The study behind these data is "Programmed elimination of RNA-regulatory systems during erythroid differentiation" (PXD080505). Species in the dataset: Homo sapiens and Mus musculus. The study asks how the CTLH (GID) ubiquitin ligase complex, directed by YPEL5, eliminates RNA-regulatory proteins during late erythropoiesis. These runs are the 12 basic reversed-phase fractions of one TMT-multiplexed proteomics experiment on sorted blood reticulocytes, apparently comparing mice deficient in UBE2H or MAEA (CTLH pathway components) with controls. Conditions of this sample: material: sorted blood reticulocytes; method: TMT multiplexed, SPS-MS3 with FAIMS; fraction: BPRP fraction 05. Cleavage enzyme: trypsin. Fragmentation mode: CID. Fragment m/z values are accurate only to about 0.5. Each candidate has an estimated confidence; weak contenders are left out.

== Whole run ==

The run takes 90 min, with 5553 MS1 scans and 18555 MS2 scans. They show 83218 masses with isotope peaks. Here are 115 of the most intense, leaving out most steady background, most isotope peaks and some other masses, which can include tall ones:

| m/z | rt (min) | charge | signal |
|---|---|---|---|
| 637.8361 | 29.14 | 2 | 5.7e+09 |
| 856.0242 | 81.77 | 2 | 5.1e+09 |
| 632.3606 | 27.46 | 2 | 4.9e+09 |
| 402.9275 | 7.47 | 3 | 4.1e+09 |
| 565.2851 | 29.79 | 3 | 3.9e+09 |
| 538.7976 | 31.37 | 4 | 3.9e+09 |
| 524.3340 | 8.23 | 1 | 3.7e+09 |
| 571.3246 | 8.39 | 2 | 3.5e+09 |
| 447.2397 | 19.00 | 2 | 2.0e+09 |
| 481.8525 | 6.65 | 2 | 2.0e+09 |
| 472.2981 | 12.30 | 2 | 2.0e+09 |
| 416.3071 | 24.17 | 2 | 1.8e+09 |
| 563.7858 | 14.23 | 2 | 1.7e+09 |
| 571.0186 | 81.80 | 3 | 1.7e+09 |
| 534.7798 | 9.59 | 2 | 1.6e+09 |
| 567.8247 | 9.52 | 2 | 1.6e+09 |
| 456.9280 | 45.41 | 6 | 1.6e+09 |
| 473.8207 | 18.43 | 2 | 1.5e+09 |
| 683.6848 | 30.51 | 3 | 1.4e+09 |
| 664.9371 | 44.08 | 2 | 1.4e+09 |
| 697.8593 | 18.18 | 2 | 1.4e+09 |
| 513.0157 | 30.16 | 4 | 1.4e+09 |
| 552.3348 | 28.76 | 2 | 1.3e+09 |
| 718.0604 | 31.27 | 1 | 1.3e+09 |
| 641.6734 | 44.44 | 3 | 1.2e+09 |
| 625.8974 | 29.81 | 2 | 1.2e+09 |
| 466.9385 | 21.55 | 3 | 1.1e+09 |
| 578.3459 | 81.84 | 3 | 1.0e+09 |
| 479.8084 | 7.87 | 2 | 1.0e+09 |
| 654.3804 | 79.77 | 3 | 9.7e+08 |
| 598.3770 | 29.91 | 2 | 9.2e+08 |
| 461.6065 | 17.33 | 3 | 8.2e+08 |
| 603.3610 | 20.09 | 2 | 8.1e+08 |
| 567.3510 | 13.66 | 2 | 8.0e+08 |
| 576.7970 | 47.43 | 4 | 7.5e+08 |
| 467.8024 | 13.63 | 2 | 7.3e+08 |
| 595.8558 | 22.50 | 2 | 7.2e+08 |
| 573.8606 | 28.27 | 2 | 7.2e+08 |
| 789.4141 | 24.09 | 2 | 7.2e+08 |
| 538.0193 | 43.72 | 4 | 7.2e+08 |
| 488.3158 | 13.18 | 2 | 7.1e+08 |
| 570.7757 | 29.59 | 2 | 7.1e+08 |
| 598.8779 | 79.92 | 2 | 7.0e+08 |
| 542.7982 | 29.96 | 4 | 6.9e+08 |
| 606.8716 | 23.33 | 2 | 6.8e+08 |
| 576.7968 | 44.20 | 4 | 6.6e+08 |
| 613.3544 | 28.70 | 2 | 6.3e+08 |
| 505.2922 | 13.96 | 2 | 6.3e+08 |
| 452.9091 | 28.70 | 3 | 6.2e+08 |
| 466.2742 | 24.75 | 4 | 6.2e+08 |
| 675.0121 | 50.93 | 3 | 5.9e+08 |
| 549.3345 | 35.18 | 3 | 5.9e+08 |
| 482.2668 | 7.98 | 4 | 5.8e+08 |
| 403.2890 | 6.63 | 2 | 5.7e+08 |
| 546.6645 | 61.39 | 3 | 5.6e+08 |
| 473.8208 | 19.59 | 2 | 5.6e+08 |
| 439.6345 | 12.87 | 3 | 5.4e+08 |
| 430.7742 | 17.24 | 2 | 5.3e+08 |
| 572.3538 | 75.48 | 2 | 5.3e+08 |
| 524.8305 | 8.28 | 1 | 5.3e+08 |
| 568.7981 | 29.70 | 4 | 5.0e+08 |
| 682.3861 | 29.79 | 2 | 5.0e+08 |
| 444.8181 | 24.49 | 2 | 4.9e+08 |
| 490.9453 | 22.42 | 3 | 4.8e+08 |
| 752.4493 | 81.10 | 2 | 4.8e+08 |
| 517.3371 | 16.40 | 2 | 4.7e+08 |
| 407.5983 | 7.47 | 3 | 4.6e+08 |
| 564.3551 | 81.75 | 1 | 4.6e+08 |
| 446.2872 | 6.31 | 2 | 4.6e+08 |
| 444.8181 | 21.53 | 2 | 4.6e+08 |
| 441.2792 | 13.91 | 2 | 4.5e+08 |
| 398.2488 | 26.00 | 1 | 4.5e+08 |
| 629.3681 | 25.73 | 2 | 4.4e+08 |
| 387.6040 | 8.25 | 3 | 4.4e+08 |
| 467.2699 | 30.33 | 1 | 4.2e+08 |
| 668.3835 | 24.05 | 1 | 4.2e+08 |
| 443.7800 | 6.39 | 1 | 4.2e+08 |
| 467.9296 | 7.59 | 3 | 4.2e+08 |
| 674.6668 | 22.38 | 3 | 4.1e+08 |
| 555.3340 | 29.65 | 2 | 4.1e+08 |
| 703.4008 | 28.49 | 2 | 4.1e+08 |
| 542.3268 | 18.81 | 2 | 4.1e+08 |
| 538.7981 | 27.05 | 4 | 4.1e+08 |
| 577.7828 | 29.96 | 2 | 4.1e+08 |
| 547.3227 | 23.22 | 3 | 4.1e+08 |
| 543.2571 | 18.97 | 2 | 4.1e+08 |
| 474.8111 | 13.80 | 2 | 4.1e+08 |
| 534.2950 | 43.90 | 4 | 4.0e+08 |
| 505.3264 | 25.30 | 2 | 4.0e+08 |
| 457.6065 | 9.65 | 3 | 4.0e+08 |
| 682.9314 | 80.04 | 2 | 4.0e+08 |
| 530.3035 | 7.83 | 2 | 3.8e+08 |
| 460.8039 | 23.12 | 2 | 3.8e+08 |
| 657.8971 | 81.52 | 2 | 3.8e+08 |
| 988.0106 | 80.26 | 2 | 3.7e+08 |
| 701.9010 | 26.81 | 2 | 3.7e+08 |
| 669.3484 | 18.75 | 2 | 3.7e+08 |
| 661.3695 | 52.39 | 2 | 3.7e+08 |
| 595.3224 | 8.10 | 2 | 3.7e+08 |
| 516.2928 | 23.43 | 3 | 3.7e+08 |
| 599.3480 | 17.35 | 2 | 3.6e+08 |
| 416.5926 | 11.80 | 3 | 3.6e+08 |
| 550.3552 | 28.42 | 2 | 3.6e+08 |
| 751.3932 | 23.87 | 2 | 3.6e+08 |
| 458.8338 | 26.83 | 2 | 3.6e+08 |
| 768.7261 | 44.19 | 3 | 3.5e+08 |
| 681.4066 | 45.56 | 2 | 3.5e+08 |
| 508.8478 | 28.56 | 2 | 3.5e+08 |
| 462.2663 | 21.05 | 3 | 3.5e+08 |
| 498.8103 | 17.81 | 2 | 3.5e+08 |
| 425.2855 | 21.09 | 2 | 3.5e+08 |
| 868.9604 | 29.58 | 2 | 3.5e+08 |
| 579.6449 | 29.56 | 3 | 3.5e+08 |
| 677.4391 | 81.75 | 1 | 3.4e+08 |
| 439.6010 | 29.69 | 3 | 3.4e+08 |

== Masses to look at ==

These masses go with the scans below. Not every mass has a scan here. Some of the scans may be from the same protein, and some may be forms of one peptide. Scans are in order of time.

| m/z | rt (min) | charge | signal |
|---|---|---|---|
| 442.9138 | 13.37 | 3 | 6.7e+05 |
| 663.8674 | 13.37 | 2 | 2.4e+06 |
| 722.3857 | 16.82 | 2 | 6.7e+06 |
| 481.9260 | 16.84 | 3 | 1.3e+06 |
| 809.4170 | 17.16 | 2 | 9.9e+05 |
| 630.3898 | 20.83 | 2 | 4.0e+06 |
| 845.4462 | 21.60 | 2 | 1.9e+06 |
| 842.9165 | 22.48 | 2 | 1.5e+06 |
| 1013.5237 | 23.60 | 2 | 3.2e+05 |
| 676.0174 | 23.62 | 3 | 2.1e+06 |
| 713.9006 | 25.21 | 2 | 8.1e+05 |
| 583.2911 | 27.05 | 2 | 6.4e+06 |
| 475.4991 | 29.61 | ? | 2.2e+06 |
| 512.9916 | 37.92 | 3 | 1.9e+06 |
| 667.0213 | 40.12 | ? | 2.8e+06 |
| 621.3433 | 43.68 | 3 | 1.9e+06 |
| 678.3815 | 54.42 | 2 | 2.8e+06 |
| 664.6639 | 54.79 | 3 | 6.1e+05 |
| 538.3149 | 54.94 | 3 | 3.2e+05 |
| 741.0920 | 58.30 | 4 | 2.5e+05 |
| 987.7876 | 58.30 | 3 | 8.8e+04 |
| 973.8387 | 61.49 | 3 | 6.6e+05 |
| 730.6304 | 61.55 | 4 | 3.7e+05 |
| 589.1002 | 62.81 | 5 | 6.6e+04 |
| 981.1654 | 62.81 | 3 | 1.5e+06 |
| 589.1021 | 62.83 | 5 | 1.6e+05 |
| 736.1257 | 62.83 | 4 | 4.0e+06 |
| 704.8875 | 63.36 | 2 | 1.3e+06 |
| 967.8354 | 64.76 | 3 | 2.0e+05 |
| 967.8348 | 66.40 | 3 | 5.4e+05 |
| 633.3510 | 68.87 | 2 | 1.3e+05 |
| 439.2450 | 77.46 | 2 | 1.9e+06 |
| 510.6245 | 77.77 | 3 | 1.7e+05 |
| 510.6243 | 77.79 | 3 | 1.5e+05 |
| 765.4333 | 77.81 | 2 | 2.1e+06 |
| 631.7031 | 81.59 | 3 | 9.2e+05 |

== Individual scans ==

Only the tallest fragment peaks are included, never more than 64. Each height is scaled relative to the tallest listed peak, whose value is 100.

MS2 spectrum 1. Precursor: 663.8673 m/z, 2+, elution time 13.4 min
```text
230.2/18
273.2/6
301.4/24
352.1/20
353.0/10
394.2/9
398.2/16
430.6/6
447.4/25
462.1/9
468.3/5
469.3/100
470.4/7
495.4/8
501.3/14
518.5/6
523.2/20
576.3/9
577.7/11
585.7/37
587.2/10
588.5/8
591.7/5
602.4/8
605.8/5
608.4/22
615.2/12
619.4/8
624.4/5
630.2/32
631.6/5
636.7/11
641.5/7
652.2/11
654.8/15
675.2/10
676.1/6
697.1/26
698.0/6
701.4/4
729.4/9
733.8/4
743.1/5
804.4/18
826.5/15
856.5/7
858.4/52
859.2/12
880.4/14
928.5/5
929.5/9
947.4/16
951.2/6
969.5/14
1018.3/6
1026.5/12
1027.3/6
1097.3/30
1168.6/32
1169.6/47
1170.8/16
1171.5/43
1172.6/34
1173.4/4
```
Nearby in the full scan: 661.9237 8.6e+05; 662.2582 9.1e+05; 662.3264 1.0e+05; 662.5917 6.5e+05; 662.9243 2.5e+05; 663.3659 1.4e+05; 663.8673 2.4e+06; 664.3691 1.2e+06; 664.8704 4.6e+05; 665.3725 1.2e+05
Proposed sequence: [TMT6plex]-AAEEVEAK[TMT6plex] plus a sodium ion in place of a proton (+21.982 Da), site not determined
Estimated probability: 90%
From: MICOS complex subunit Mic19 (Chchd3, Q9CRB9)
Fragment matches: 273.2 [a1]; 301.4 [b1]; 447.4 [y2]; 469.3 [y6-H2O++]; 501.3 [b3]; 602.4 [a4]; 630.2 [b4]; 654.8 [precursor-H2O++]; 701.4 [a5]; 729.4 [b5]; 826.5 [y5]; 880.4 [b6]; 1026.5 [y7]

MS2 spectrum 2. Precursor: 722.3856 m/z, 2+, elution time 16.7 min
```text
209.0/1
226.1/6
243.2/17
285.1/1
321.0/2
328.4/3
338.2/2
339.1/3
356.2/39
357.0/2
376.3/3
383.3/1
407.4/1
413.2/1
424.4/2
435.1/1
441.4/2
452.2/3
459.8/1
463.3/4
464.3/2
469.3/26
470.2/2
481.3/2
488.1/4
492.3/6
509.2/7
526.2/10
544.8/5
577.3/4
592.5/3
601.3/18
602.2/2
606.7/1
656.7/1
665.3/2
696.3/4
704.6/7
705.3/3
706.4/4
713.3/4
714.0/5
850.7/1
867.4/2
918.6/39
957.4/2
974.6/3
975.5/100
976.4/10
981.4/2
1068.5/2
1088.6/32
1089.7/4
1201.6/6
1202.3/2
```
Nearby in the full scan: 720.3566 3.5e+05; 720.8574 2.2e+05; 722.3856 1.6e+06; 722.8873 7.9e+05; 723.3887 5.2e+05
Proposed sequence: NQLLGPDENSK[TMT6plex]
Estimated probability: 99%
From: Tyrosine-protein phosphatase non-receptor type 6 (Ptpn6, P29351)
Fragment matches: 226.1 [b2-NH3]; 243.2 [b2]; 338.2 [b3-H2O]; 339.1 [b3-NH3]; 356.2 [b3]; 357.0 [b3 M+1]; 376.3 [y1]; 441.4 [a4]; 452.2 [b4-NH3]; 463.3 [y2]; 464.3 [y2 M+1]; 469.3 [b4]; 470.2 [b4 M+1]; 488.1 [y7++]; 509.2 [b5-NH3]; 526.2 [b5]; 544.8 [y8++]; 577.3 [y3]; 601.3 [y9++]; 665.3 [y10++]; 706.4 [y4]; 713.3 [precursor-H2O++]; 867.4 [b8]; 918.6 [y6]; 957.4 [y7-H2O]; 975.5 [y7]; 976.4 [y7 M+1]; 1068.5 [b10]; 1088.6 [y8]; 1089.7 [y8 M+1]; 1201.6 [y9]

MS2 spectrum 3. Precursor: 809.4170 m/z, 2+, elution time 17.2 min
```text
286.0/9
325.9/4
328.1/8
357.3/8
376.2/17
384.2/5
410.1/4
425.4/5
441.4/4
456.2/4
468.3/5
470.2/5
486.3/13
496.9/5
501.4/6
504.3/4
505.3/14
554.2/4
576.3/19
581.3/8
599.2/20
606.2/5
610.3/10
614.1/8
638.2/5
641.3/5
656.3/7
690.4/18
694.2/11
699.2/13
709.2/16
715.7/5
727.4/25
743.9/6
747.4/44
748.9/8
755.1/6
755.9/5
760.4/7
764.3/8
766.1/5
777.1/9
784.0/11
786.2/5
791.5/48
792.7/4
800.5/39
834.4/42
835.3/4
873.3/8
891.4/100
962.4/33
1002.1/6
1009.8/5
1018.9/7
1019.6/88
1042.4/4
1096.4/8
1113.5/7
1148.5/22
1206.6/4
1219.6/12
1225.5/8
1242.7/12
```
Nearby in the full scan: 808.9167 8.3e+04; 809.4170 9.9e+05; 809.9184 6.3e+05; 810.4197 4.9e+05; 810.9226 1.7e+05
Proposed sequence: IGLDAEGAGSGNAEK[TMT6plex]
Estimated probability: 99%
From: Uroporphyrinogen-III synthase (Uros, P51163)
Fragment matches: 376.2 [y1]; 470.2 [b5]; 505.3 [y2]; 576.3 [y3]; 581.3 [b6-H2O]; 599.2 [b6]; 610.3 [y11++]; 638.2 [b7-H2O]; 656.3 [b7]; 690.4 [y4]; 709.2 [b8-H2O]; 727.4 [b8]; 747.4 [y5]; 800.5 [precursor-H2O++]; 834.4 [y6]; 835.3 [y6 M+1]; 891.4 [y7]; 962.4 [y8]; 1019.6 [y9]; 1042.4 [b12]; 1096.4 [b13-NH3]; 1113.5 [b13]; 1148.5 [y10]; 1219.6 [y11]; 1225.5 [b14-NH3]

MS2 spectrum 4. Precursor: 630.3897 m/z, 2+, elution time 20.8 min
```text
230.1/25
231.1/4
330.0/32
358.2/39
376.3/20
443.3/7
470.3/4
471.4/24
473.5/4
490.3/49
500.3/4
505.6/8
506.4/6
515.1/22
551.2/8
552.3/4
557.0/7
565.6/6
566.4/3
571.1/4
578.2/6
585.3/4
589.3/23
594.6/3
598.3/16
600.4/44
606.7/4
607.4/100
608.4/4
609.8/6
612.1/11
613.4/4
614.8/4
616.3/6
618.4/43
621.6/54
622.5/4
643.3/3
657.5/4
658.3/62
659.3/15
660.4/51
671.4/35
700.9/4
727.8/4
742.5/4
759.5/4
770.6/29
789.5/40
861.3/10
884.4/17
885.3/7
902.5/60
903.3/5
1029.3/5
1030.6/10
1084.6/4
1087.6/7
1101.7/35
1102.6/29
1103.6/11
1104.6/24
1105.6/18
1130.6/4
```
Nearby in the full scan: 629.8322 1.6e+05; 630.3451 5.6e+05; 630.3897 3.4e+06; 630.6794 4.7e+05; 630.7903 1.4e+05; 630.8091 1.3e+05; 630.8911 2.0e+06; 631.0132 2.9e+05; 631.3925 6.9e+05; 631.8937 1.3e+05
Proposed sequence: [TMT6plex]-QLEAVNK[TMT6plex]
Estimated probability: 99%
From: E3 ubiquitin-protein ligase RNF213 (Rnf213, E9Q555)
Fragment matches: 358.2 [b1]; 376.3 [y1]; 443.3 [a2]; 471.4 [b2]; 490.3 [y2]; 589.3 [y3]; 600.4 [b3]; 621.6 [precursor-H2O++]; 660.4 [y4]; 671.4 [b4]; 742.5 [a5]; 770.6 [b5]; 789.5 [y5]; 884.4 [b6]; 885.3 [b6 M+1]; 902.5 [y6]; 903.3 [y6 M+1]

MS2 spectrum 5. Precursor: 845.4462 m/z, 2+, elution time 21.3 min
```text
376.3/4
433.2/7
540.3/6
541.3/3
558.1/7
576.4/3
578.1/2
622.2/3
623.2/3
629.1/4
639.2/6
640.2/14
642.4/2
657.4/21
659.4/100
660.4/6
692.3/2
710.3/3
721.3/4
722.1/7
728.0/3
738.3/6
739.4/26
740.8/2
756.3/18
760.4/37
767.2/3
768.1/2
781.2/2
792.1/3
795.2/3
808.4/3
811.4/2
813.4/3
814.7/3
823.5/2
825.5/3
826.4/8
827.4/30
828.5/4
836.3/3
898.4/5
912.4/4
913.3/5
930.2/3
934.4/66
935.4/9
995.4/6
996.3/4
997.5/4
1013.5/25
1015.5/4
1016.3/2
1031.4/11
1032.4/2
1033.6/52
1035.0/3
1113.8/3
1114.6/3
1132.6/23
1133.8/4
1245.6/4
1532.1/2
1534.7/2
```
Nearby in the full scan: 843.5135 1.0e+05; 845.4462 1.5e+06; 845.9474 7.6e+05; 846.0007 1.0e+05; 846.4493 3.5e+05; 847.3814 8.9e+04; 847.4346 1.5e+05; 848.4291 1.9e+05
Proposed sequence: NDNTLVVSSTPEGK[TMT6plex]
Estimated probability: 99%
From: E3 ubiquitin-protein ligase RNF213 (Rnf213, E9Q555)
Fragment matches: 376.3 [y1]; 433.2 [y2]; 540.3 [b5-H2O]; 558.1 [b5]; 639.2 [b6-H2O]; 640.2 [b6-NH3]; 642.4 [y4-NH3]; 657.4 [b6]; 659.4 [y4]; 660.4 [y4 M+1]; 738.3 [b7-H2O]; 739.4 [b7-NH3]; 756.3 [b7]; 760.4 [y5]; 826.4 [b8-NH3]; 912.4 [b9-H2O]; 913.3 [b9-NH3]; 934.4 [y7]; 935.4 [y7 M+1]; 1013.5 [b10-H2O]; 1015.5 [y8-H2O]; 1031.4 [b10]; 1032.4 [b10 M+1]; 1033.6 [y8]; 1114.6 [y9-H2O]; 1132.6 [y9]; 1133.8 [y9 M+1]; 1245.6 [y10]

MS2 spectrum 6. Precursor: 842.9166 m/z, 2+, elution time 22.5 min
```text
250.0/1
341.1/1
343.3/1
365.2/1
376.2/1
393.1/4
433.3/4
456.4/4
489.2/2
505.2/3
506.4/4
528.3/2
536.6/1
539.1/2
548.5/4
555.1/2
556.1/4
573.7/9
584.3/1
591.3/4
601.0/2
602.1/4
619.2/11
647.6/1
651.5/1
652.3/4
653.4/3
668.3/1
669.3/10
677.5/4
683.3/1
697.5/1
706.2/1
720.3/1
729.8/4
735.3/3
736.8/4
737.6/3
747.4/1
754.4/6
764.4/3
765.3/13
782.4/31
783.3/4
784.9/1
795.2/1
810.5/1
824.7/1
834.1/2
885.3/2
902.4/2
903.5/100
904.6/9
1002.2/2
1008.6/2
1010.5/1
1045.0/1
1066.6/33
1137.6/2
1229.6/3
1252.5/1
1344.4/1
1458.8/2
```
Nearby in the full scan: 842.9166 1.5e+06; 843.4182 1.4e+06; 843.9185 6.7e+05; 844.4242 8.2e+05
Proposed sequence: IINDYYPEEDGK[TMT6plex]
Estimated probability: 99%
From: Eukaryotic translation initiation factor 3 subunit B (Eif3b, Q8JZQ9)
Fragment matches: 433.3 [y2]; 456.4 [b4]; 548.5 [y3]; 591.3 [a5]; 602.1 [b5-NH3]; 619.2 [b5]; 677.5 [y4]; 729.8 [y10++]; 754.4 [a6]; 764.4 [b6-H2O]; 765.3 [b6-NH3]; 782.4 [b6]; 783.3 [b6 M+1]; 903.5 [y6]; 904.6 [y6 M+1]; 1066.6 [y7]; 1229.6 [y8]

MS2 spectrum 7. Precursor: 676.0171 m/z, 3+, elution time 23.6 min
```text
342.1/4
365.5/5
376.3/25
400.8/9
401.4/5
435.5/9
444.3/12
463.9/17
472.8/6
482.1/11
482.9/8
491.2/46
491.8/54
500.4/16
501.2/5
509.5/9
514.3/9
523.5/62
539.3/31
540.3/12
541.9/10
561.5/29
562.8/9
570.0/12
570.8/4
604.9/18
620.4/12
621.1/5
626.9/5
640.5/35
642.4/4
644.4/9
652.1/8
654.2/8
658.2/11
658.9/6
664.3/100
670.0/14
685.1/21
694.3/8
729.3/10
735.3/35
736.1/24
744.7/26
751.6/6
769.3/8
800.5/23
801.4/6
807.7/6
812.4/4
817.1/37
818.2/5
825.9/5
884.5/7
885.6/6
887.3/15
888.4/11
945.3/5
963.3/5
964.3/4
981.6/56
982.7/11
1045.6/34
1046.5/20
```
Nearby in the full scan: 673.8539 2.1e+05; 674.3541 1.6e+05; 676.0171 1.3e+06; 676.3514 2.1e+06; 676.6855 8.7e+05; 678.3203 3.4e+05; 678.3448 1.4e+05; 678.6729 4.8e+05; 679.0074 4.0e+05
Proposed sequence: [TMT6plex]-ELQEASGTPDETYK[TMT6plex]
Estimated probability: 99%
From: E3 ubiquitin-protein ligase RNF213 (Rnf213, E9Q555)
Fragment matches: 376.3 [y1]; 444.3 [a2 or b6++]; 463.9 [b7-H2O++]; 472.8 [b7++]; 514.3 [b8-H2O++]; 523.5 [b8++]; 539.3 [y2]; 540.3 [y2 M+1]; 541.9 [y7++]; 561.5 [y8-H2O++]; 562.8 [b9-H2O++]; 620.4 [b10-H2O++]; 640.5 [y3]; 685.1 [b11-H2O++]; 735.3 [b12-H2O++]; 744.7 [b12++]; 800.5 [b5]; 801.4 [b5 M+1]; 817.1 [b13-H2O++]; 884.5 [y5]; 981.6 [y6]; 982.7 [y6 M+1]; 1045.6 [b8]; 1046.5 [b8 M+1]

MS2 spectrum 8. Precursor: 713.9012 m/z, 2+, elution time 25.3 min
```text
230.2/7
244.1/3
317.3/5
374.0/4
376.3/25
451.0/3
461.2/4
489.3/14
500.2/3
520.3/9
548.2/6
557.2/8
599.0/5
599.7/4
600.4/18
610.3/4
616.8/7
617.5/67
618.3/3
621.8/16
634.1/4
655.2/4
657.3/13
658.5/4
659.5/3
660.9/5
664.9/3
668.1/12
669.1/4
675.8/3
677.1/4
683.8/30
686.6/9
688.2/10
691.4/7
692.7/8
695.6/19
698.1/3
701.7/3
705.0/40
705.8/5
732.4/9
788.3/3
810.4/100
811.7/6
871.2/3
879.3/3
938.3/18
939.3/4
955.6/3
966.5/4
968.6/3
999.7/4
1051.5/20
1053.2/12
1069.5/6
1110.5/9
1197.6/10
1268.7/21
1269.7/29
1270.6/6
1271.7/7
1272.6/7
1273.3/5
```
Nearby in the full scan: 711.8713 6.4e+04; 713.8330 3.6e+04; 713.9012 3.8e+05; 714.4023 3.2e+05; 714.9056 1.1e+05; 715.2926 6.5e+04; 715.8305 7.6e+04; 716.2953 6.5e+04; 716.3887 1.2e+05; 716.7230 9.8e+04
Proposed sequence: [TMT6plex]-SGSSFDQIK[TMT6plex]
Estimated probability: 99%
From: Uroporphyrinogen-III synthase (Uros, P51163)
Fragment matches: 317.3 [b1]; 376.3 [y1]; 461.2 [b3]; 489.3 [y2]; 520.3 [a4]; 548.2 [b4]; 600.4 [y3-NH3]; 617.5 [y3]; 618.3 [y3 M+1]; 705.0 [precursor-H2O++]; 732.4 [y4]; 810.4 [b6]; 938.3 [b7]; 939.3 [b7 M+1]; 966.5 [y6]; 1051.5 [b8]; 1110.5 [y8]

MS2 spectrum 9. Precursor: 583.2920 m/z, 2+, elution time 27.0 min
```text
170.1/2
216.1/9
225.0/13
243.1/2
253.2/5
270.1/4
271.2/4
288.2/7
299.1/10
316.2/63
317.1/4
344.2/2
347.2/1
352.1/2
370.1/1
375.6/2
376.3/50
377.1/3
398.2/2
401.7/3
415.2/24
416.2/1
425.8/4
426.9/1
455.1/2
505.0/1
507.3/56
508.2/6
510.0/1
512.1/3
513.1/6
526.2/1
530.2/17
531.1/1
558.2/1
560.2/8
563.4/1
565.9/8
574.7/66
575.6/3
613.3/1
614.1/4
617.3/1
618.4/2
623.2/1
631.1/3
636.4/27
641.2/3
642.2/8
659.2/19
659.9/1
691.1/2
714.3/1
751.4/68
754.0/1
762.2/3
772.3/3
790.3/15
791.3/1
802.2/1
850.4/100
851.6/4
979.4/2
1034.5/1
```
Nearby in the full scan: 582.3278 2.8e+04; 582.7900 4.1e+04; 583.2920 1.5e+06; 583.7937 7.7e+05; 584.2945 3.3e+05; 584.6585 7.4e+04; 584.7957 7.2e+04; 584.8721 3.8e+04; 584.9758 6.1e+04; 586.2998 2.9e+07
Proposed sequence: WEVDEMK[TMT6plex]
Estimated probability: 99%
From: Calnexin (Canx, P35564)
Fragment matches: 288.2 [a2]; 299.1 [b2-NH3]; 316.2 [b2]; 376.3 [y1]; 377.1 [y1 M+1]; 415.2 [b3]; 416.2 [b3 M+1]; 425.8 [y5++]; 507.3 [y2]; 508.2 [y2 M+1]; 512.1 [b4-H2O]; 530.2 [b4]; 531.1 [b4 M+1]; 574.7 [precursor-H2O++]; 636.4 [y3]; 641.2 [b5-H2O]; 659.2 [b5]; 751.4 [y4]; 772.3 [b6-H2O]; 790.3 [b6]; 791.3 [b6 M+1]; 850.4 [y5]; 979.4 [y6]

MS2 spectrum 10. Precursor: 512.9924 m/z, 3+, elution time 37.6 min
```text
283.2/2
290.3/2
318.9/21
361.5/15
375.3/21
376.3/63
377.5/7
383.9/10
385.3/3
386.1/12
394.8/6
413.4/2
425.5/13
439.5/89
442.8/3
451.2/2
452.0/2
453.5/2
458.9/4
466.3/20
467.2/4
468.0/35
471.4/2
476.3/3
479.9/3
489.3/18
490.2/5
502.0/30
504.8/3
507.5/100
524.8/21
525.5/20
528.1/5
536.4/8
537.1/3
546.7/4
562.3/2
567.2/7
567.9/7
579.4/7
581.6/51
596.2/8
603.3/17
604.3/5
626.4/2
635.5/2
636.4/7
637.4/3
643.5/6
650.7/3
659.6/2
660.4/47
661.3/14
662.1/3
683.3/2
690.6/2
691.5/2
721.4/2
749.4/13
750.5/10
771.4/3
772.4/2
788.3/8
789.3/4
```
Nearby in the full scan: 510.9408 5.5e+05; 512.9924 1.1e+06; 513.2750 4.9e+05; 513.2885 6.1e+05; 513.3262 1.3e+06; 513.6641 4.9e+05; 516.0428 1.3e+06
Proposed sequence: [TMT6plex]-VHLGLQGNLK[TMT6plex]
Estimated probability: 99%
From: Eukaryotic translation initiation factor 2D (Eif2d, Q61211)
Fragment matches: 318.9 [b4++]; 375.3 [b5++]; 376.3 [y1]; 377.5 [y1 M+1]; 394.8 [y5++]; 439.5 [b6++]; 466.3 [b2]; 467.2 [b2 M+1]; 468.0 [b7++]; 489.3 [y2]; 490.2 [y2 M+1]; 524.8 [b8++]; 536.4 [y8++]; 579.4 [b3]; 581.6 [b9++]; 603.3 [y3]; 604.3 [y3 M+1]; 636.4 [b4]; 637.4 [b4 M+1]; 660.4 [y4]; 661.3 [y4 M+1]; 749.4 [b5]

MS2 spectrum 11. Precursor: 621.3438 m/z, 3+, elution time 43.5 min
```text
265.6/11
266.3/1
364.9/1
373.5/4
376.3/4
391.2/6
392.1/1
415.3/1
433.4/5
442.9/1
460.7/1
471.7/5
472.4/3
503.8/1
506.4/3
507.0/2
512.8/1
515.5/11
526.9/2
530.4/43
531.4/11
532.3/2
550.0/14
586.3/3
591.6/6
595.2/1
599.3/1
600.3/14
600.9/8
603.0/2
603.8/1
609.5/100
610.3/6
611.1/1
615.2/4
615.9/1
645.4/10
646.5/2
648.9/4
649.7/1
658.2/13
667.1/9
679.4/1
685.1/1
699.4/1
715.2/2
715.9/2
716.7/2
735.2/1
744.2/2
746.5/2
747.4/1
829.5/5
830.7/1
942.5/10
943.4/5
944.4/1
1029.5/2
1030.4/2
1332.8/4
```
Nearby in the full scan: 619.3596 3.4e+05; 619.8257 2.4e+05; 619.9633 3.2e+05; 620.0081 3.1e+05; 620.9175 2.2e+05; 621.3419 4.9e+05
Proposed sequence: [TMT6plex]-EEEVLLSSTDPGK[TMT6plex]
Estimated probability: 99%
From: E3 ubiquitin-protein ligase RNF213 (Rnf213, E9Q555)
Fragment matches: 265.6 [y3++]; 376.3 [y1]; 433.4 [y2]; 471.7 [b6++]; 506.4 [b7-H2O++]; 515.5 [b7++]; 530.4 [y3]; 531.4 [y3 M+1]; 550.0 [b8-H2O++]; 600.3 [b9-H2O++ or b3-NH3]; 609.5 [b9++]; 645.4 [y4]; 646.5 [y4 M+1]; 658.2 [b10-H2O++ or b10-NH3++]; 667.1 [b10++]; 746.5 [y5]; 747.4 [y5 M+1]; 829.5 [b5]; 942.5 [b6]; 943.4 [b6 M+1]; 1029.5 [b7]; 1332.8 [b10]

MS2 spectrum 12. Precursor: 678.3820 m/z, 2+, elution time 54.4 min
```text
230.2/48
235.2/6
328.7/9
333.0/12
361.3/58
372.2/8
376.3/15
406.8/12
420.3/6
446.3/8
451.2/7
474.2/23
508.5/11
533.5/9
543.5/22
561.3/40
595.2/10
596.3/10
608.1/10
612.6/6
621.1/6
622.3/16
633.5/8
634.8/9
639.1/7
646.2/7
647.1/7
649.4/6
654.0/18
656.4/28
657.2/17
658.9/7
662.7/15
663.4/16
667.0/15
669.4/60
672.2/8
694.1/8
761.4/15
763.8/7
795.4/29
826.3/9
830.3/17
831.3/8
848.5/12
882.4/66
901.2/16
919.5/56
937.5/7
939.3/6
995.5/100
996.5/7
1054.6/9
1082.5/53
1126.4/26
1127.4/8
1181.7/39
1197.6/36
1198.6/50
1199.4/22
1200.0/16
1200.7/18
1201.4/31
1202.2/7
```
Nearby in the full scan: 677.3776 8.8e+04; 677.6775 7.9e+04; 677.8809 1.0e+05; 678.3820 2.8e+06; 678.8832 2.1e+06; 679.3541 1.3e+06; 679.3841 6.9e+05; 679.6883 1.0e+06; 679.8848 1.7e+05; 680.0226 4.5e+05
Proposed sequence: [TMT6plex]-MLSISSAYVR
Estimated probability: 99%
From: E3 ubiquitin-protein ligase RNF213 (Rnf213, E9Q555)
Fragment matches: 361.3 [b1]; 420.3 [y3-NH3]; 446.3 [a2]; 474.2 [b2]; 561.3 [b3]; 595.2 [y5]; 656.4 [b4-H2O]; 669.4 [precursor-H2O++]; 761.4 [b5]; 795.4 [y7]; 848.5 [b6]; 882.4 [y8]; 919.5 [b7]; 995.5 [y9]; 996.5 [y9 M+1]; 1054.6 [a8]; 1082.5 [b8]; 1181.7 [b9]

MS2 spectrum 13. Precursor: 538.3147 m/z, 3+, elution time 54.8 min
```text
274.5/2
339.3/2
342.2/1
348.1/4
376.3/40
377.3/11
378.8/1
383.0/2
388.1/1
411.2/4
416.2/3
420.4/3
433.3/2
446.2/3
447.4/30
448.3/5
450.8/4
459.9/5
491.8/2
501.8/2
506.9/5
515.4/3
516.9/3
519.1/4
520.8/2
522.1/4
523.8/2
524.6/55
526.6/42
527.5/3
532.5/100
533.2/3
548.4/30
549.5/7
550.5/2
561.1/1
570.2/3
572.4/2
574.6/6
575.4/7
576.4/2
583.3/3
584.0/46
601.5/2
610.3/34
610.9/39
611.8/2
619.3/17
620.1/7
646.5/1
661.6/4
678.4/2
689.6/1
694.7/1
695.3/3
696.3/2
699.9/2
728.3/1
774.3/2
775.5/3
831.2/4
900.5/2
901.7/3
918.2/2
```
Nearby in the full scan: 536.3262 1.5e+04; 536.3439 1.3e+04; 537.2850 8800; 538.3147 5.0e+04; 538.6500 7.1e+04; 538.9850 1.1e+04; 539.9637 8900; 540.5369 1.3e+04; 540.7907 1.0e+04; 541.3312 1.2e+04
Proposed sequence: [TMT6plex]-LSGSSLGSFTAK[TMT6plex]
Estimated probability: 99%
From: E3 ubiquitin-protein ligase RNF213 (Rnf213, E9Q555)
Fragment matches: 376.3 [y1]; 377.3 [y1 M+1]; 420.4 [y6++]; 447.4 [y2]; 448.3 [y2 M+1]; 524.6 [b9-H2O++]; 532.5 [precursor-H2O+++]; 548.4 [y3]; 549.5 [y3 M+1]; 584.0 [b10++]; 610.3 [b11-H2O++]; 619.3 [b11++]; 661.6 [b5]

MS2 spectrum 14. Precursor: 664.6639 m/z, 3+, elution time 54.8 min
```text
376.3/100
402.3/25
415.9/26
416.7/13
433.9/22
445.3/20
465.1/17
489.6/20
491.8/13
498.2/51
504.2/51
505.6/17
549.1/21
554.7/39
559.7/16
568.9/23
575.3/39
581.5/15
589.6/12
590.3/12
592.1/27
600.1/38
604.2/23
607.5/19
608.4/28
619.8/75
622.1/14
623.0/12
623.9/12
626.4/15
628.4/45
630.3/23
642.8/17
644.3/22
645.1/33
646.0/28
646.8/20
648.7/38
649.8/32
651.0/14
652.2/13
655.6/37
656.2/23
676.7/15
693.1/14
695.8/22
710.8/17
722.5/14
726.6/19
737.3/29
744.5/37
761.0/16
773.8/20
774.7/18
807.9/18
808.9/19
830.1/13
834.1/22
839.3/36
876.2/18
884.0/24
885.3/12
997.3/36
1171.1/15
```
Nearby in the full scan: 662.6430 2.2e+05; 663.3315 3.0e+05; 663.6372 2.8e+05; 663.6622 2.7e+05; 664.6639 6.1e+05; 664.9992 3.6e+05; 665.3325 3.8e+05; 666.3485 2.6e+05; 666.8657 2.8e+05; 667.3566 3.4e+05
Proposed sequence: DTVEYEFIYEQAQK[TMT6plex]
Estimated probability: 99%
From: E3 ubiquitin-protein ligase RNF213 (Rnf213, E9Q555)
Fragment matches: 376.3 [y1]; 445.3 [b4]; 498.2 [y6++]; 504.2 [y2]; 554.7 [y7++]; 575.3 [y3]; 608.4 [b5]; 628.4 [y8++]; 645.1 [b10++]; 693.1 [y9++]; 737.3 [b6]; 808.9 [b13++]; 839.3 [y11++]; 997.3 [b8]

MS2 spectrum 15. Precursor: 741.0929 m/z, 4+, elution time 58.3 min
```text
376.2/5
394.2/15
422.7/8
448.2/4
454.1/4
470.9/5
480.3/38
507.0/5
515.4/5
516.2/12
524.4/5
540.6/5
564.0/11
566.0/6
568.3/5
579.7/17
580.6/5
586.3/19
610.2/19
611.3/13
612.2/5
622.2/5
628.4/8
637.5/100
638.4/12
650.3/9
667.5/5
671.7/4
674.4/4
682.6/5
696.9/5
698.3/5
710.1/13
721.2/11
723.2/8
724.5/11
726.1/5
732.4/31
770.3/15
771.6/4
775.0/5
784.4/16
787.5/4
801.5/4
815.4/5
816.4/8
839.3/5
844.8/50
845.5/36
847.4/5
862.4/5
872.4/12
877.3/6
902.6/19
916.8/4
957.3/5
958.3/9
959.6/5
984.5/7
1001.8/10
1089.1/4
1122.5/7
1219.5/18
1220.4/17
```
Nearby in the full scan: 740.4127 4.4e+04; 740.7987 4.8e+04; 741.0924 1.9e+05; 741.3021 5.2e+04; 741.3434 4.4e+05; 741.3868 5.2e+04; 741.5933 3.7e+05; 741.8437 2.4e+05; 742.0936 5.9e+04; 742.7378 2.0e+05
Proposed sequence: [TMT6plex]-FIC[Carbamidomethyl]HGDAQDPVC[Carbamidomethyl]LPC[Carbamidomethyl]DHVYC[Carbamidomethyl]LR
Estimated probability: 99%
From: E3 ubiquitin-protein ligase RNF213 (Rnf213, E9Q555)
Fragment matches: 394.2 [b4++]; 422.7 [b5++]; 448.2 [y3]; 480.3 [b6++]; 516.2 [b7++]; 564.0 [y13+++]; 579.7 [b8++]; 610.2 [y9++]; 637.5 [b9++]; 650.3 [b3]; 710.1 [y5]; 784.4 [b18+++]; 815.4 [b12++]; 816.4 [a5]; 844.8 [y13++]; 847.4 [y6]; 872.4 [b13++]; 902.6 [y14++]; 959.6 [b6]; 1001.8 [y16++]; 1122.5 [y8]; 1219.5 [y9]; 1220.4 [y9 M+1]

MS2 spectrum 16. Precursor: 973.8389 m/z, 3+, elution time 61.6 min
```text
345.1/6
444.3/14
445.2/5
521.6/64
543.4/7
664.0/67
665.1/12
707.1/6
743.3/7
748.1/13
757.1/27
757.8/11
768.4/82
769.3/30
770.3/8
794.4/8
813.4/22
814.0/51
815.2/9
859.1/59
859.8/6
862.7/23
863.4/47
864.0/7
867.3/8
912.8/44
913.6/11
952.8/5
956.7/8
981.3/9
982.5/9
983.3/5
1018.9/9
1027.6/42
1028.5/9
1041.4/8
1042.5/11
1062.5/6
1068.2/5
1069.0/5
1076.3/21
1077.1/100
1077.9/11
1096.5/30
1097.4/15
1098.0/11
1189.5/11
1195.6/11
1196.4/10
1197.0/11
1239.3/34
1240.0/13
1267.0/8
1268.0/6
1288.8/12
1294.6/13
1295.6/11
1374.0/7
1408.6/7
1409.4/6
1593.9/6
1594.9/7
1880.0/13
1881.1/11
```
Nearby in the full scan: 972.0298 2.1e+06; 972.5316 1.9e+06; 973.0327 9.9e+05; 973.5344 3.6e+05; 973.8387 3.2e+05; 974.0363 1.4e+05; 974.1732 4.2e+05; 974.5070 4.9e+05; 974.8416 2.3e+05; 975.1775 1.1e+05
Proposed sequence: [TMT6plex]-DRPQEADGIDSVIVVDNVPQVGPDR
Estimated probability: 99%
From: Eukaryotic translation initiation factor 3 subunit B (Eif3b, Q8JZQ9)
Fragment matches: 345.1 [b1]; 444.3 [y4]; 445.2 [y4 M+1]; 521.6 [b7++]; 543.4 [y5]; 664.0 [b10++]; 748.1 [b12-H2O++]; 757.1 [b12++]; 768.4 [y7]; 769.3 [y7 M+1]; 813.4 [b13++]; 859.1 [y24+++]; 863.4 [b14++]; 867.3 [y8]; 912.8 [b15++]; 981.3 [y9]; 1041.4 [b7]; 1096.5 [y10]; 1097.4 [y10 M+1]; 1098.0 [y21++]; 1189.5 [b20++]; 1195.6 [y11]; 1196.4 [y11 M+1]; 1267.0 [b22++]; 1294.6 [y12]; 1295.6 [y12 M+1]; 1593.9 [y15]; 1594.9 [y15 M+1]

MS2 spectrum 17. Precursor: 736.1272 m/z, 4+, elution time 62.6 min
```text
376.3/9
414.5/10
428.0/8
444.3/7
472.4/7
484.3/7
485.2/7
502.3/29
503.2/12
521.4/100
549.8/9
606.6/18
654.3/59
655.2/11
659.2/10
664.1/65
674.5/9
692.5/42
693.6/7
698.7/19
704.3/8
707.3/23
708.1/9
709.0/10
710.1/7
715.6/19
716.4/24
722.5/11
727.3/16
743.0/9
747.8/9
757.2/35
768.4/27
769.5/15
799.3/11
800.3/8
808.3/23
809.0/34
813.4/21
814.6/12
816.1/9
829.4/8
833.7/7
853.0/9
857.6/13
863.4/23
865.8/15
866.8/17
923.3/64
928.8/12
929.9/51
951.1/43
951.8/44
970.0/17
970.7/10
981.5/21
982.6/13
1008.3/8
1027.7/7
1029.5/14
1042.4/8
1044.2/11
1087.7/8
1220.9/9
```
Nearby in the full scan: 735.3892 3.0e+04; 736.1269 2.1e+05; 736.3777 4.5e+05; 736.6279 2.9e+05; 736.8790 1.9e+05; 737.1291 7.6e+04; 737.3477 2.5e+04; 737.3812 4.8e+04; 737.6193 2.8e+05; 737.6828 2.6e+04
Relative to scan 16, the neutral mass is about 21.98 Da heavier. The peaks in common include scan 16's b7++, b10++, b12++, b13++, b14++, y4, y7 and y9.
Proposed sequence: [TMT6plex]-DRPQEADGIDSVIVVDNVPQVGPDR and a sodium ion in place of a proton (+21.982 Da), position not fixed by the fragments
Estimated probability: 90%
From: Eukaryotic translation initiation factor 3 subunit B (Eif3b, Q8JZQ9)
Fragment matches: 444.3 [y4]; 484.3 [b2-NH3]; 521.4 [b7++]; 549.8 [b8++]; 606.6 [b9++]; 659.2 [y12++]; 664.1 [b10++]; 715.6 [y13++]; 757.2 [b12++]; 768.4 [y7]; 769.5 [y7 M+1]; 813.4 [b13++]; 863.4 [b14++]; 865.8 [y16++]; 951.1 [y18++]; 981.5 [y9]; 982.6 [y9 M+1]; 1008.3 [y19++]; 1044.2 [y20++]; 1087.7 [b18++]

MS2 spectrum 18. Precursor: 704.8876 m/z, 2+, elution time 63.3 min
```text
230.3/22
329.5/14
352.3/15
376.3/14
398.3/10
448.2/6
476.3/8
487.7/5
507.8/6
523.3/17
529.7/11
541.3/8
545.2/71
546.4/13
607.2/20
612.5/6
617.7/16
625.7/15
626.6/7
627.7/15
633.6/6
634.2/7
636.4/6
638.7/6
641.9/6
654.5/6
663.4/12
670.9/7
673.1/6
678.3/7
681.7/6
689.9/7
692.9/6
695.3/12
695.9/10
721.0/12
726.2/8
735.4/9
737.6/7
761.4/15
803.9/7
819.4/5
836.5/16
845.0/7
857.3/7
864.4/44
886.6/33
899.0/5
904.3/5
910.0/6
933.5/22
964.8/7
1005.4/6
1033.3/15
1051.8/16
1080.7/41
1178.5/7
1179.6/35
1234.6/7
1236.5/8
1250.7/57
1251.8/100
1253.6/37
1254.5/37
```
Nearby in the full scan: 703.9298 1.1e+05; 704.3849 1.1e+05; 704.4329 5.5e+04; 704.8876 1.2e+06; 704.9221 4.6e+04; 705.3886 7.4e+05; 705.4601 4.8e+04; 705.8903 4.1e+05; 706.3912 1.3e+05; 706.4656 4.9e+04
Proposed sequence: [TMT6plex]-VFMQEFK[TMT6plex] with a sodium ion in place of a proton (+21.982 Da); the site is not settled
Estimated probability: 90%
From: Actin-related protein 2/3 complex subunit 2 (Arpc2, Q9CVB6)
Fragment matches: 329.5 [b1]; 376.3 [y1]; 448.2 [a2]; 476.3 [b2]; 523.3 [y2]; 541.3 [y6++]; 607.2 [b3]; 695.9 [precursor-H2O++]; 735.4 [b4]; 886.6 [b5]; 933.5 [y5]; 1033.3 [b6]; 1080.7 [y6]

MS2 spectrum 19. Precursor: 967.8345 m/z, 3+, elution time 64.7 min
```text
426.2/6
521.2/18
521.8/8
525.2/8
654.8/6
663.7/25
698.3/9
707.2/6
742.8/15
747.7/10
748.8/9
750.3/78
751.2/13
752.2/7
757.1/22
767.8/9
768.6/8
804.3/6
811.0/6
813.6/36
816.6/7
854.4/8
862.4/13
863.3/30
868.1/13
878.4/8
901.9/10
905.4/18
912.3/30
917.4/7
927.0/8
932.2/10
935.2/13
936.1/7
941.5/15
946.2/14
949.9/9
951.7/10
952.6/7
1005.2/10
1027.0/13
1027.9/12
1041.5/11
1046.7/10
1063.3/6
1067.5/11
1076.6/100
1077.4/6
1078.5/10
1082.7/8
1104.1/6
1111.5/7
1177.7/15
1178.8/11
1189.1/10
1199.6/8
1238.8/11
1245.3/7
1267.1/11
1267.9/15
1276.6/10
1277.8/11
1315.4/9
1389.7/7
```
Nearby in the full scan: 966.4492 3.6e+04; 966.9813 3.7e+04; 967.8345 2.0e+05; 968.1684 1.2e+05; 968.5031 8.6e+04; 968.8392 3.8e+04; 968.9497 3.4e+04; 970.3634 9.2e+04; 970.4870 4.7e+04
Against scan 16, this peptide measures about 18.01 Da lighter. Shared peaks include that scan's b7, b7++, b10++, b12++, b13++, b14++, b20++ and b22++. Moved by the same mass: scan 16's y4 to 426.2, y5 to 525.2, y7 to 750.3, y10 to 1078.5, y11 to 1177.7.
Proposed sequence: [TMT6plex]-DRPQEADGIDSVIVVDNVPQVGPD[Dehydrated]R
Estimated probability: 85%
Other possibilities: something unlisted [15%]
From: Eukaryotic translation initiation factor 3 subunit B (Eif3b, Q8JZQ9)
Fragment matches: 426.2 [y4]; 521.2 [b7++]; 525.2 [y5]; 663.7 [b10++]; 750.3 [y7]; 751.2 [y7 M+1]; 757.1 [b12++]; 813.6 [b13++]; 863.3 [b14++]; 912.3 [b15++]; 1027.0 [b17++]; 1041.5 [b7]; 1076.6 [b18++]; 1078.5 [y10]; 1177.7 [y11]; 1178.8 [y11 M+1]; 1189.1 [b20++]; 1238.8 [b21++]; 1267.1 [b22++]; 1276.6 [y12]; 1389.7 [y13]

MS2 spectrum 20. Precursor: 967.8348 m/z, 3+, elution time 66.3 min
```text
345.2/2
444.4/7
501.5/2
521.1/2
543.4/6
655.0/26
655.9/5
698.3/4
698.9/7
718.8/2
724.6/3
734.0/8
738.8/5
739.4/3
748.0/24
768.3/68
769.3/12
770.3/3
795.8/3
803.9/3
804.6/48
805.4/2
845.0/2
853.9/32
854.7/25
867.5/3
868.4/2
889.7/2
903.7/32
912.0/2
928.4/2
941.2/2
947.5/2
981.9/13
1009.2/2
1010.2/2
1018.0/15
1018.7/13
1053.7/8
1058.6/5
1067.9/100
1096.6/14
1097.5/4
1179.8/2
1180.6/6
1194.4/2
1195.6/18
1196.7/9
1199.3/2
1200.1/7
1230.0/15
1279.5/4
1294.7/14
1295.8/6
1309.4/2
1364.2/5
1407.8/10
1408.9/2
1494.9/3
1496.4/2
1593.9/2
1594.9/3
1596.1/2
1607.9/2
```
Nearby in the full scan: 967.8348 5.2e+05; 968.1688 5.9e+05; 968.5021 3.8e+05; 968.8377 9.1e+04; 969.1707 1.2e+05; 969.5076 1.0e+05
Compared with scan 16, this peptide measures about 18.01 Da lighter. The peaks in common include scan 16's y4, y5, y7, y8, y10, y11, y12 and y15. Shifted by that mass, divided by the ion's charge: that scan's b10++ to 655.0, b12++ to 748.0, b13++ to 804.6, b14++ to 853.9, b15++ to 903.7.
Proposed sequence: [TMT6plex]-DRPQEADGID[Dehydrated]SVIVVDNVPQVGPDR
Estimated probability: 55%
Other possibilities: [TMT6plex]-DRPQEAD[Dehydrated]GIDSVIVVDNVPQVGPDR [15%]; [TMT6plex]-DRPQE[Dehydrated]ADGIDSVIVVDNVPQVGPDR [10%]; something unlisted [20%]
The site of the modification is ambiguous.
From: Eukaryotic translation initiation factor 3 subunit B (Eif3b, Q8JZQ9), if the peptide is right
Fragment matches under the best match: 345.2 [b1]; 444.4 [y4]; 501.5 [b2]; 543.4 [y5]; 655.0 [b10++]; 748.0 [b12++]; 768.3 [y7]; 769.3 [y7 M+1]; 804.6 [b13++]; 853.9 [b14++]; 867.5 [y8]; 868.4 [y8 M+1]; 903.7 [b15++]; 1018.0 [b17++]; 1058.6 [b18-H2O++]; 1067.9 [b18++]; 1096.6 [y10]; 1097.5 [y10 M+1]; 1195.6 [y11]; 1196.7 [y11 M+1]; 1230.0 [b21++]; 1279.5 [y24++]; 1294.7 [y12]; 1295.8 [y12 M+1]; 1364.2 [b24++]; 1407.8 [y13]; 1408.9 [y13 M+1]; 1494.9 [b12]; 1593.9 [y15]; 1607.9 [b13]

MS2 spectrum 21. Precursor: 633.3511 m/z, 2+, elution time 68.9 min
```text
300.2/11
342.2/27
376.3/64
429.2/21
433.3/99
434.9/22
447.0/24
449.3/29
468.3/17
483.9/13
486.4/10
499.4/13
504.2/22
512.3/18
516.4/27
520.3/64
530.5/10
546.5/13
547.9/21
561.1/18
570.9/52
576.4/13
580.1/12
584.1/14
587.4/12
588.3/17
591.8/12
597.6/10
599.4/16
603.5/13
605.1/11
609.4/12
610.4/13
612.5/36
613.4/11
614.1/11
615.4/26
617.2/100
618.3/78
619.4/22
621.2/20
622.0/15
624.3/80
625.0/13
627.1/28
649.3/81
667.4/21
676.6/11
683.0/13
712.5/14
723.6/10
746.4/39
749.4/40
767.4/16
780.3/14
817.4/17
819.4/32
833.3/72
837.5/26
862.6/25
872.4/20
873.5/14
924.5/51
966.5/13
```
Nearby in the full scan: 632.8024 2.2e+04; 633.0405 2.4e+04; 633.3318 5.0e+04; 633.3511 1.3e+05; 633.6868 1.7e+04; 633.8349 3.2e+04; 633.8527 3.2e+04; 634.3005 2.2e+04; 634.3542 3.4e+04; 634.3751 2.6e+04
Proposed sequence: [TMT6plex]-QQMESGK[TMT6plex]
Estimated probability: 95%
From: NACHT, LRR and PYD domains-containing protein 3 (NLRP3, Q96P20, Homo sapiens)
Fragment matches: 376.3 [y1]; 433.3 [y2]; 468.3 [b2-H2O]; 520.3 [y3]; 599.4 [b3-H2O]; 617.2 [b3]; 624.3 [precursor-H2O++]; 649.3 [y4]; 746.4 [b4]; 780.3 [y5]; 833.3 [b5]; 872.4 [b6-H2O]; 873.5 [b6-H2O M+1]

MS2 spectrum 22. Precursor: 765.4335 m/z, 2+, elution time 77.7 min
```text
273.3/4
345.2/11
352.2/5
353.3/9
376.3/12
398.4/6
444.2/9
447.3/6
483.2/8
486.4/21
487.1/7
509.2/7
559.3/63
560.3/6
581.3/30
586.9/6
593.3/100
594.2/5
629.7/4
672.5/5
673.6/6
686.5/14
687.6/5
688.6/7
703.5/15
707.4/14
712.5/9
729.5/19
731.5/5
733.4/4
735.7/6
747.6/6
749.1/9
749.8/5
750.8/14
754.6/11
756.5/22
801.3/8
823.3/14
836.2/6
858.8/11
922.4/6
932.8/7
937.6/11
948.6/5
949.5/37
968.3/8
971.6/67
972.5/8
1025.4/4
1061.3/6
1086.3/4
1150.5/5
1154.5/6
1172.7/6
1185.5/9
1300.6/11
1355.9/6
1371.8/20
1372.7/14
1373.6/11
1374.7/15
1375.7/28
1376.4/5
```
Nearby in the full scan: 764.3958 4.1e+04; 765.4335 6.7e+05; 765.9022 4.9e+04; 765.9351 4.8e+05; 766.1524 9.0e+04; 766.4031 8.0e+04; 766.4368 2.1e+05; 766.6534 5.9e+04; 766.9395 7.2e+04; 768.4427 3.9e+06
Proposed sequence: [TMT6plex]-DVDLEFLAK[TMT6plex] + a sodium ion in place of a proton (+21.982 Da) (site open)
Estimated probability: 90%
From: Transitional endoplasmic reticulum ATPase (Vcp, Q01853)
Fragment matches: 345.2 [b1]; 376.3 [y1]; 444.2 [b2]; 447.3 [y2]; 486.4 [y6++]; 559.3 [b3]; 593.3 [y8++]; 707.4 [y4]; 756.5 [precursor-H2O++]; 823.3 [b5]; 971.6 [y6]; 972.5 [y6 M+1]; 1154.5 [b8]; 1185.5 [y8]

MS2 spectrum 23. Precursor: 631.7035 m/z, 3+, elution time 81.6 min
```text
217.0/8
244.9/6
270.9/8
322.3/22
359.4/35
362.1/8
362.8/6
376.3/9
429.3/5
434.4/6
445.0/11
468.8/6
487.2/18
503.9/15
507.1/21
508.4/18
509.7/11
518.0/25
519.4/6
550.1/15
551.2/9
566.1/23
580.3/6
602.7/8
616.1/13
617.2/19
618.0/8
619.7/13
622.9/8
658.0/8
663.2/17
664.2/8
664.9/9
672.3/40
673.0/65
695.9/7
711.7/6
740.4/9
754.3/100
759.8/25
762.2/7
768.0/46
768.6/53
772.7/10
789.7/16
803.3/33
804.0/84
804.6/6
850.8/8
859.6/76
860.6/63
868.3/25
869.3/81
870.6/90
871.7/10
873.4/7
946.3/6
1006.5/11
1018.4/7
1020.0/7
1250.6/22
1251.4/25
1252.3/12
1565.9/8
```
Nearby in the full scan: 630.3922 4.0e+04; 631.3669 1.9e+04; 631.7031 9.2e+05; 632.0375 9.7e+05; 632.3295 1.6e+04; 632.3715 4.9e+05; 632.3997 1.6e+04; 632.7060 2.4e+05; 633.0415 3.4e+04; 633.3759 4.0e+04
Proposed sequence: [TMT6plex]-EQRPFFPVLYVIR
Estimated probability: 99%
From: Protein transport protein Sec24A (Sec24a, Q3U2P1)
Fragment matches: 322.3 [b3++]; 487.2 [b2]; 503.9 [y8++]; 518.0 [b6++]; 550.1 [y4]; 566.1 [b7++]; 616.1 [b8++]; 663.2 [y5 or b9-H2O++]; 672.3 [b9++]; 740.4 [b4]; 754.3 [b10++]; 762.2 [y6]; 768.0 [y12++]; 803.3 [b11++]; 850.8 [b12-H2O++]; 859.6 [y7]; 869.3 [b5-H2O]; 1006.5 [y8]; 1250.6 [y10]

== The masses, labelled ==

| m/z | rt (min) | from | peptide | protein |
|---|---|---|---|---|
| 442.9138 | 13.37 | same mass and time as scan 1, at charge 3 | [TMT6plex]-AAEEVEAK[TMT6plex] plus a sodium ion in place of a proton (+21.982 Da), site not determined | Chchd3 |
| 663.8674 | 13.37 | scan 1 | [TMT6plex]-AAEEVEAK[TMT6plex] with a sodium ion in place of a proton (+21.982 Da); the site is not settled | Chchd3 |
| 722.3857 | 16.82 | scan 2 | NQLLGPDENSK[TMT6plex] | Ptpn6 |
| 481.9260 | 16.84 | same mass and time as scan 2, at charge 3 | NQLLGPDENSK[TMT6plex] | Ptpn6 |
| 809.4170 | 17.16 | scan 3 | IGLDAEGAGSGNAEK[TMT6plex] | Uros |
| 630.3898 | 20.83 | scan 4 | [TMT6plex]-QLEAVNK[TMT6plex] | Rnf213 |
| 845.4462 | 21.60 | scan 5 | NDNTLVVSSTPEGK[TMT6plex] | Rnf213 |
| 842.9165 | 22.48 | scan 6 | IINDYYPEEDGK[TMT6plex] | Eif3b |
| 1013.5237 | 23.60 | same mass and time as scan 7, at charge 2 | [TMT6plex]-ELQEASGTPDETYK[TMT6plex] | Rnf213 |
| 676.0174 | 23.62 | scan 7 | [TMT6plex]-ELQEASGTPDETYK[TMT6plex] | Rnf213 |
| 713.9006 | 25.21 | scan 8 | [TMT6plex]-SGSSFDQIK[TMT6plex] | Uros |
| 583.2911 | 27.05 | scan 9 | WEVDEMK[TMT6plex] | Canx |
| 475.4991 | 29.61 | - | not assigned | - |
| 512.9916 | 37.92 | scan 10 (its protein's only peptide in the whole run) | [TMT6plex]-VHLGLQGNLK[TMT6plex] | Eif2d (rests on one peptide) |
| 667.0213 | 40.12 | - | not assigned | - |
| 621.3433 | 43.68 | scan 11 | [TMT6plex]-EEEVLLSSTDPGK[TMT6plex] | Rnf213 |
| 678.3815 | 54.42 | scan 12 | [TMT6plex]-MLSISSAYVR | Rnf213 |
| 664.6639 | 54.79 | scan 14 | DTVEYEFIYEQAQK[TMT6plex] | Rnf213 |
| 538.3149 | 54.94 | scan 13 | [TMT6plex]-LSGSSLGSFTAK[TMT6plex] | Rnf213 |
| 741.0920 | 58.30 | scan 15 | [TMT6plex]-FIC[Carbamidomethyl]HGDAQDPVC[Carbamidomethyl]LPC[Carbamidomethyl]DHVYC[Carbamidomethyl]LR | Rnf213 |
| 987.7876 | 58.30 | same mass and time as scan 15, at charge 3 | [TMT6plex]-FIC[Carbamidomethyl]HGDAQDPVC[Carbamidomethyl]LPC[Carbamidomethyl]DHVYC[Carbamidomethyl]LR | Rnf213 |
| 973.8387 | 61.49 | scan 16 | [TMT6plex]-DRPQEADGIDSVIVVDNVPQVGPDR | Eif3b |
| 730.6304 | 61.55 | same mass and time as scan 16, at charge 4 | [TMT6plex]-DRPQEADGIDSVIVVDNVPQVGPDR | Eif3b |
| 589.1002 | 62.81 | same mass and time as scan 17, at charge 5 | [TMT6plex]-DRPQEADGIDSVIVVDNVPQVGPDR with a sodium ion in place of a proton (+21.982 Da); the site is not settled | Eif3b |
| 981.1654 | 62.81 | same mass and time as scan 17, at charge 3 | [TMT6plex]-DRPQEADGIDSVIVVDNVPQVGPDR and a sodium ion in place of a proton (+21.982 Da), position not fixed by the fragments | Eif3b |
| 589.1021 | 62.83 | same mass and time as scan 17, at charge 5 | [TMT6plex]-DRPQEADGIDSVIVVDNVPQVGPDR and a sodium ion in place of a proton (+21.982 Da), position not fixed by the fragments | Eif3b |
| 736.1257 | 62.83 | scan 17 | [TMT6plex]-DRPQEADGIDSVIVVDNVPQVGPDR, carrying a sodium ion in place of a proton (+21.982 Da) at an undetermined site | Eif3b |
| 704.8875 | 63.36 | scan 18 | [TMT6plex]-VFMQEFK[TMT6plex] plus a sodium ion in place of a proton (+21.982 Da), site not determined | Arpc2 |
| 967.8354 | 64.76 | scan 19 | [TMT6plex]-DRPQEADGIDSVIVVDNVPQVGPD[Dehydrated]R | Eif3b |
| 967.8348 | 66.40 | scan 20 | [TMT6plex]-DRPQEADGID[Dehydrated]SVIVVDNVPQVGPDR (uncertain) | Eif3b, if the peptide is right |
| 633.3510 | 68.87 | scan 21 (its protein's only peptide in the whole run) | [TMT6plex]-QQMESGK[TMT6plex] | NLRP3 (rests on one peptide) |
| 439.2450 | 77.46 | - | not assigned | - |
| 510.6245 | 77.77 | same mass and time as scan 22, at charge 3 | [TMT6plex]-DVDLEFLAK[TMT6plex] with a sodium ion in place of a proton (+21.982 Da); the site is not settled | Vcp |
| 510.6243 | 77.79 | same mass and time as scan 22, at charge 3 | [TMT6plex]-DVDLEFLAK[TMT6plex], carrying a sodium ion in place of a proton (+21.982 Da) at an undetermined site | Vcp |
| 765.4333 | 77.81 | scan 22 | [TMT6plex]-DVDLEFLAK[TMT6plex] + a sodium ion in place of a proton (+21.982 Da) (site open) | Vcp |
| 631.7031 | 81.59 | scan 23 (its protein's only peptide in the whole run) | [TMT6plex]-EQRPFFPVLYVIR | Sec24a (rests on one peptide) |

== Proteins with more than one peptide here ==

- Scans 3 and 8: 2 peptides of Uroporphyrinogen-III synthase (Uros, P51163). These scans cover residues 110-124 and 212-220 of its 265 residues.
- Scans 4, 5, 7, 11, 12, 13, 14 and 15: 8 peptides of E3 ubiquitin-protein ligase RNF213 (Rnf213, E9Q555). These scans cover residues 37-50, 59-71, 430-443, 893-902, 3229-3240, 3743-3756, 3948-3969 and 4342-4348 of its 5148 residues.
- Scans 6, 16, 17 and 19: 2 peptides of Eukaryotic translation initiation factor 3 subunit B (Eif3b, Q8JZQ9). These scans cover residues 164-188 and 206-217 of its 803 residues. Scan 20 may belong here too.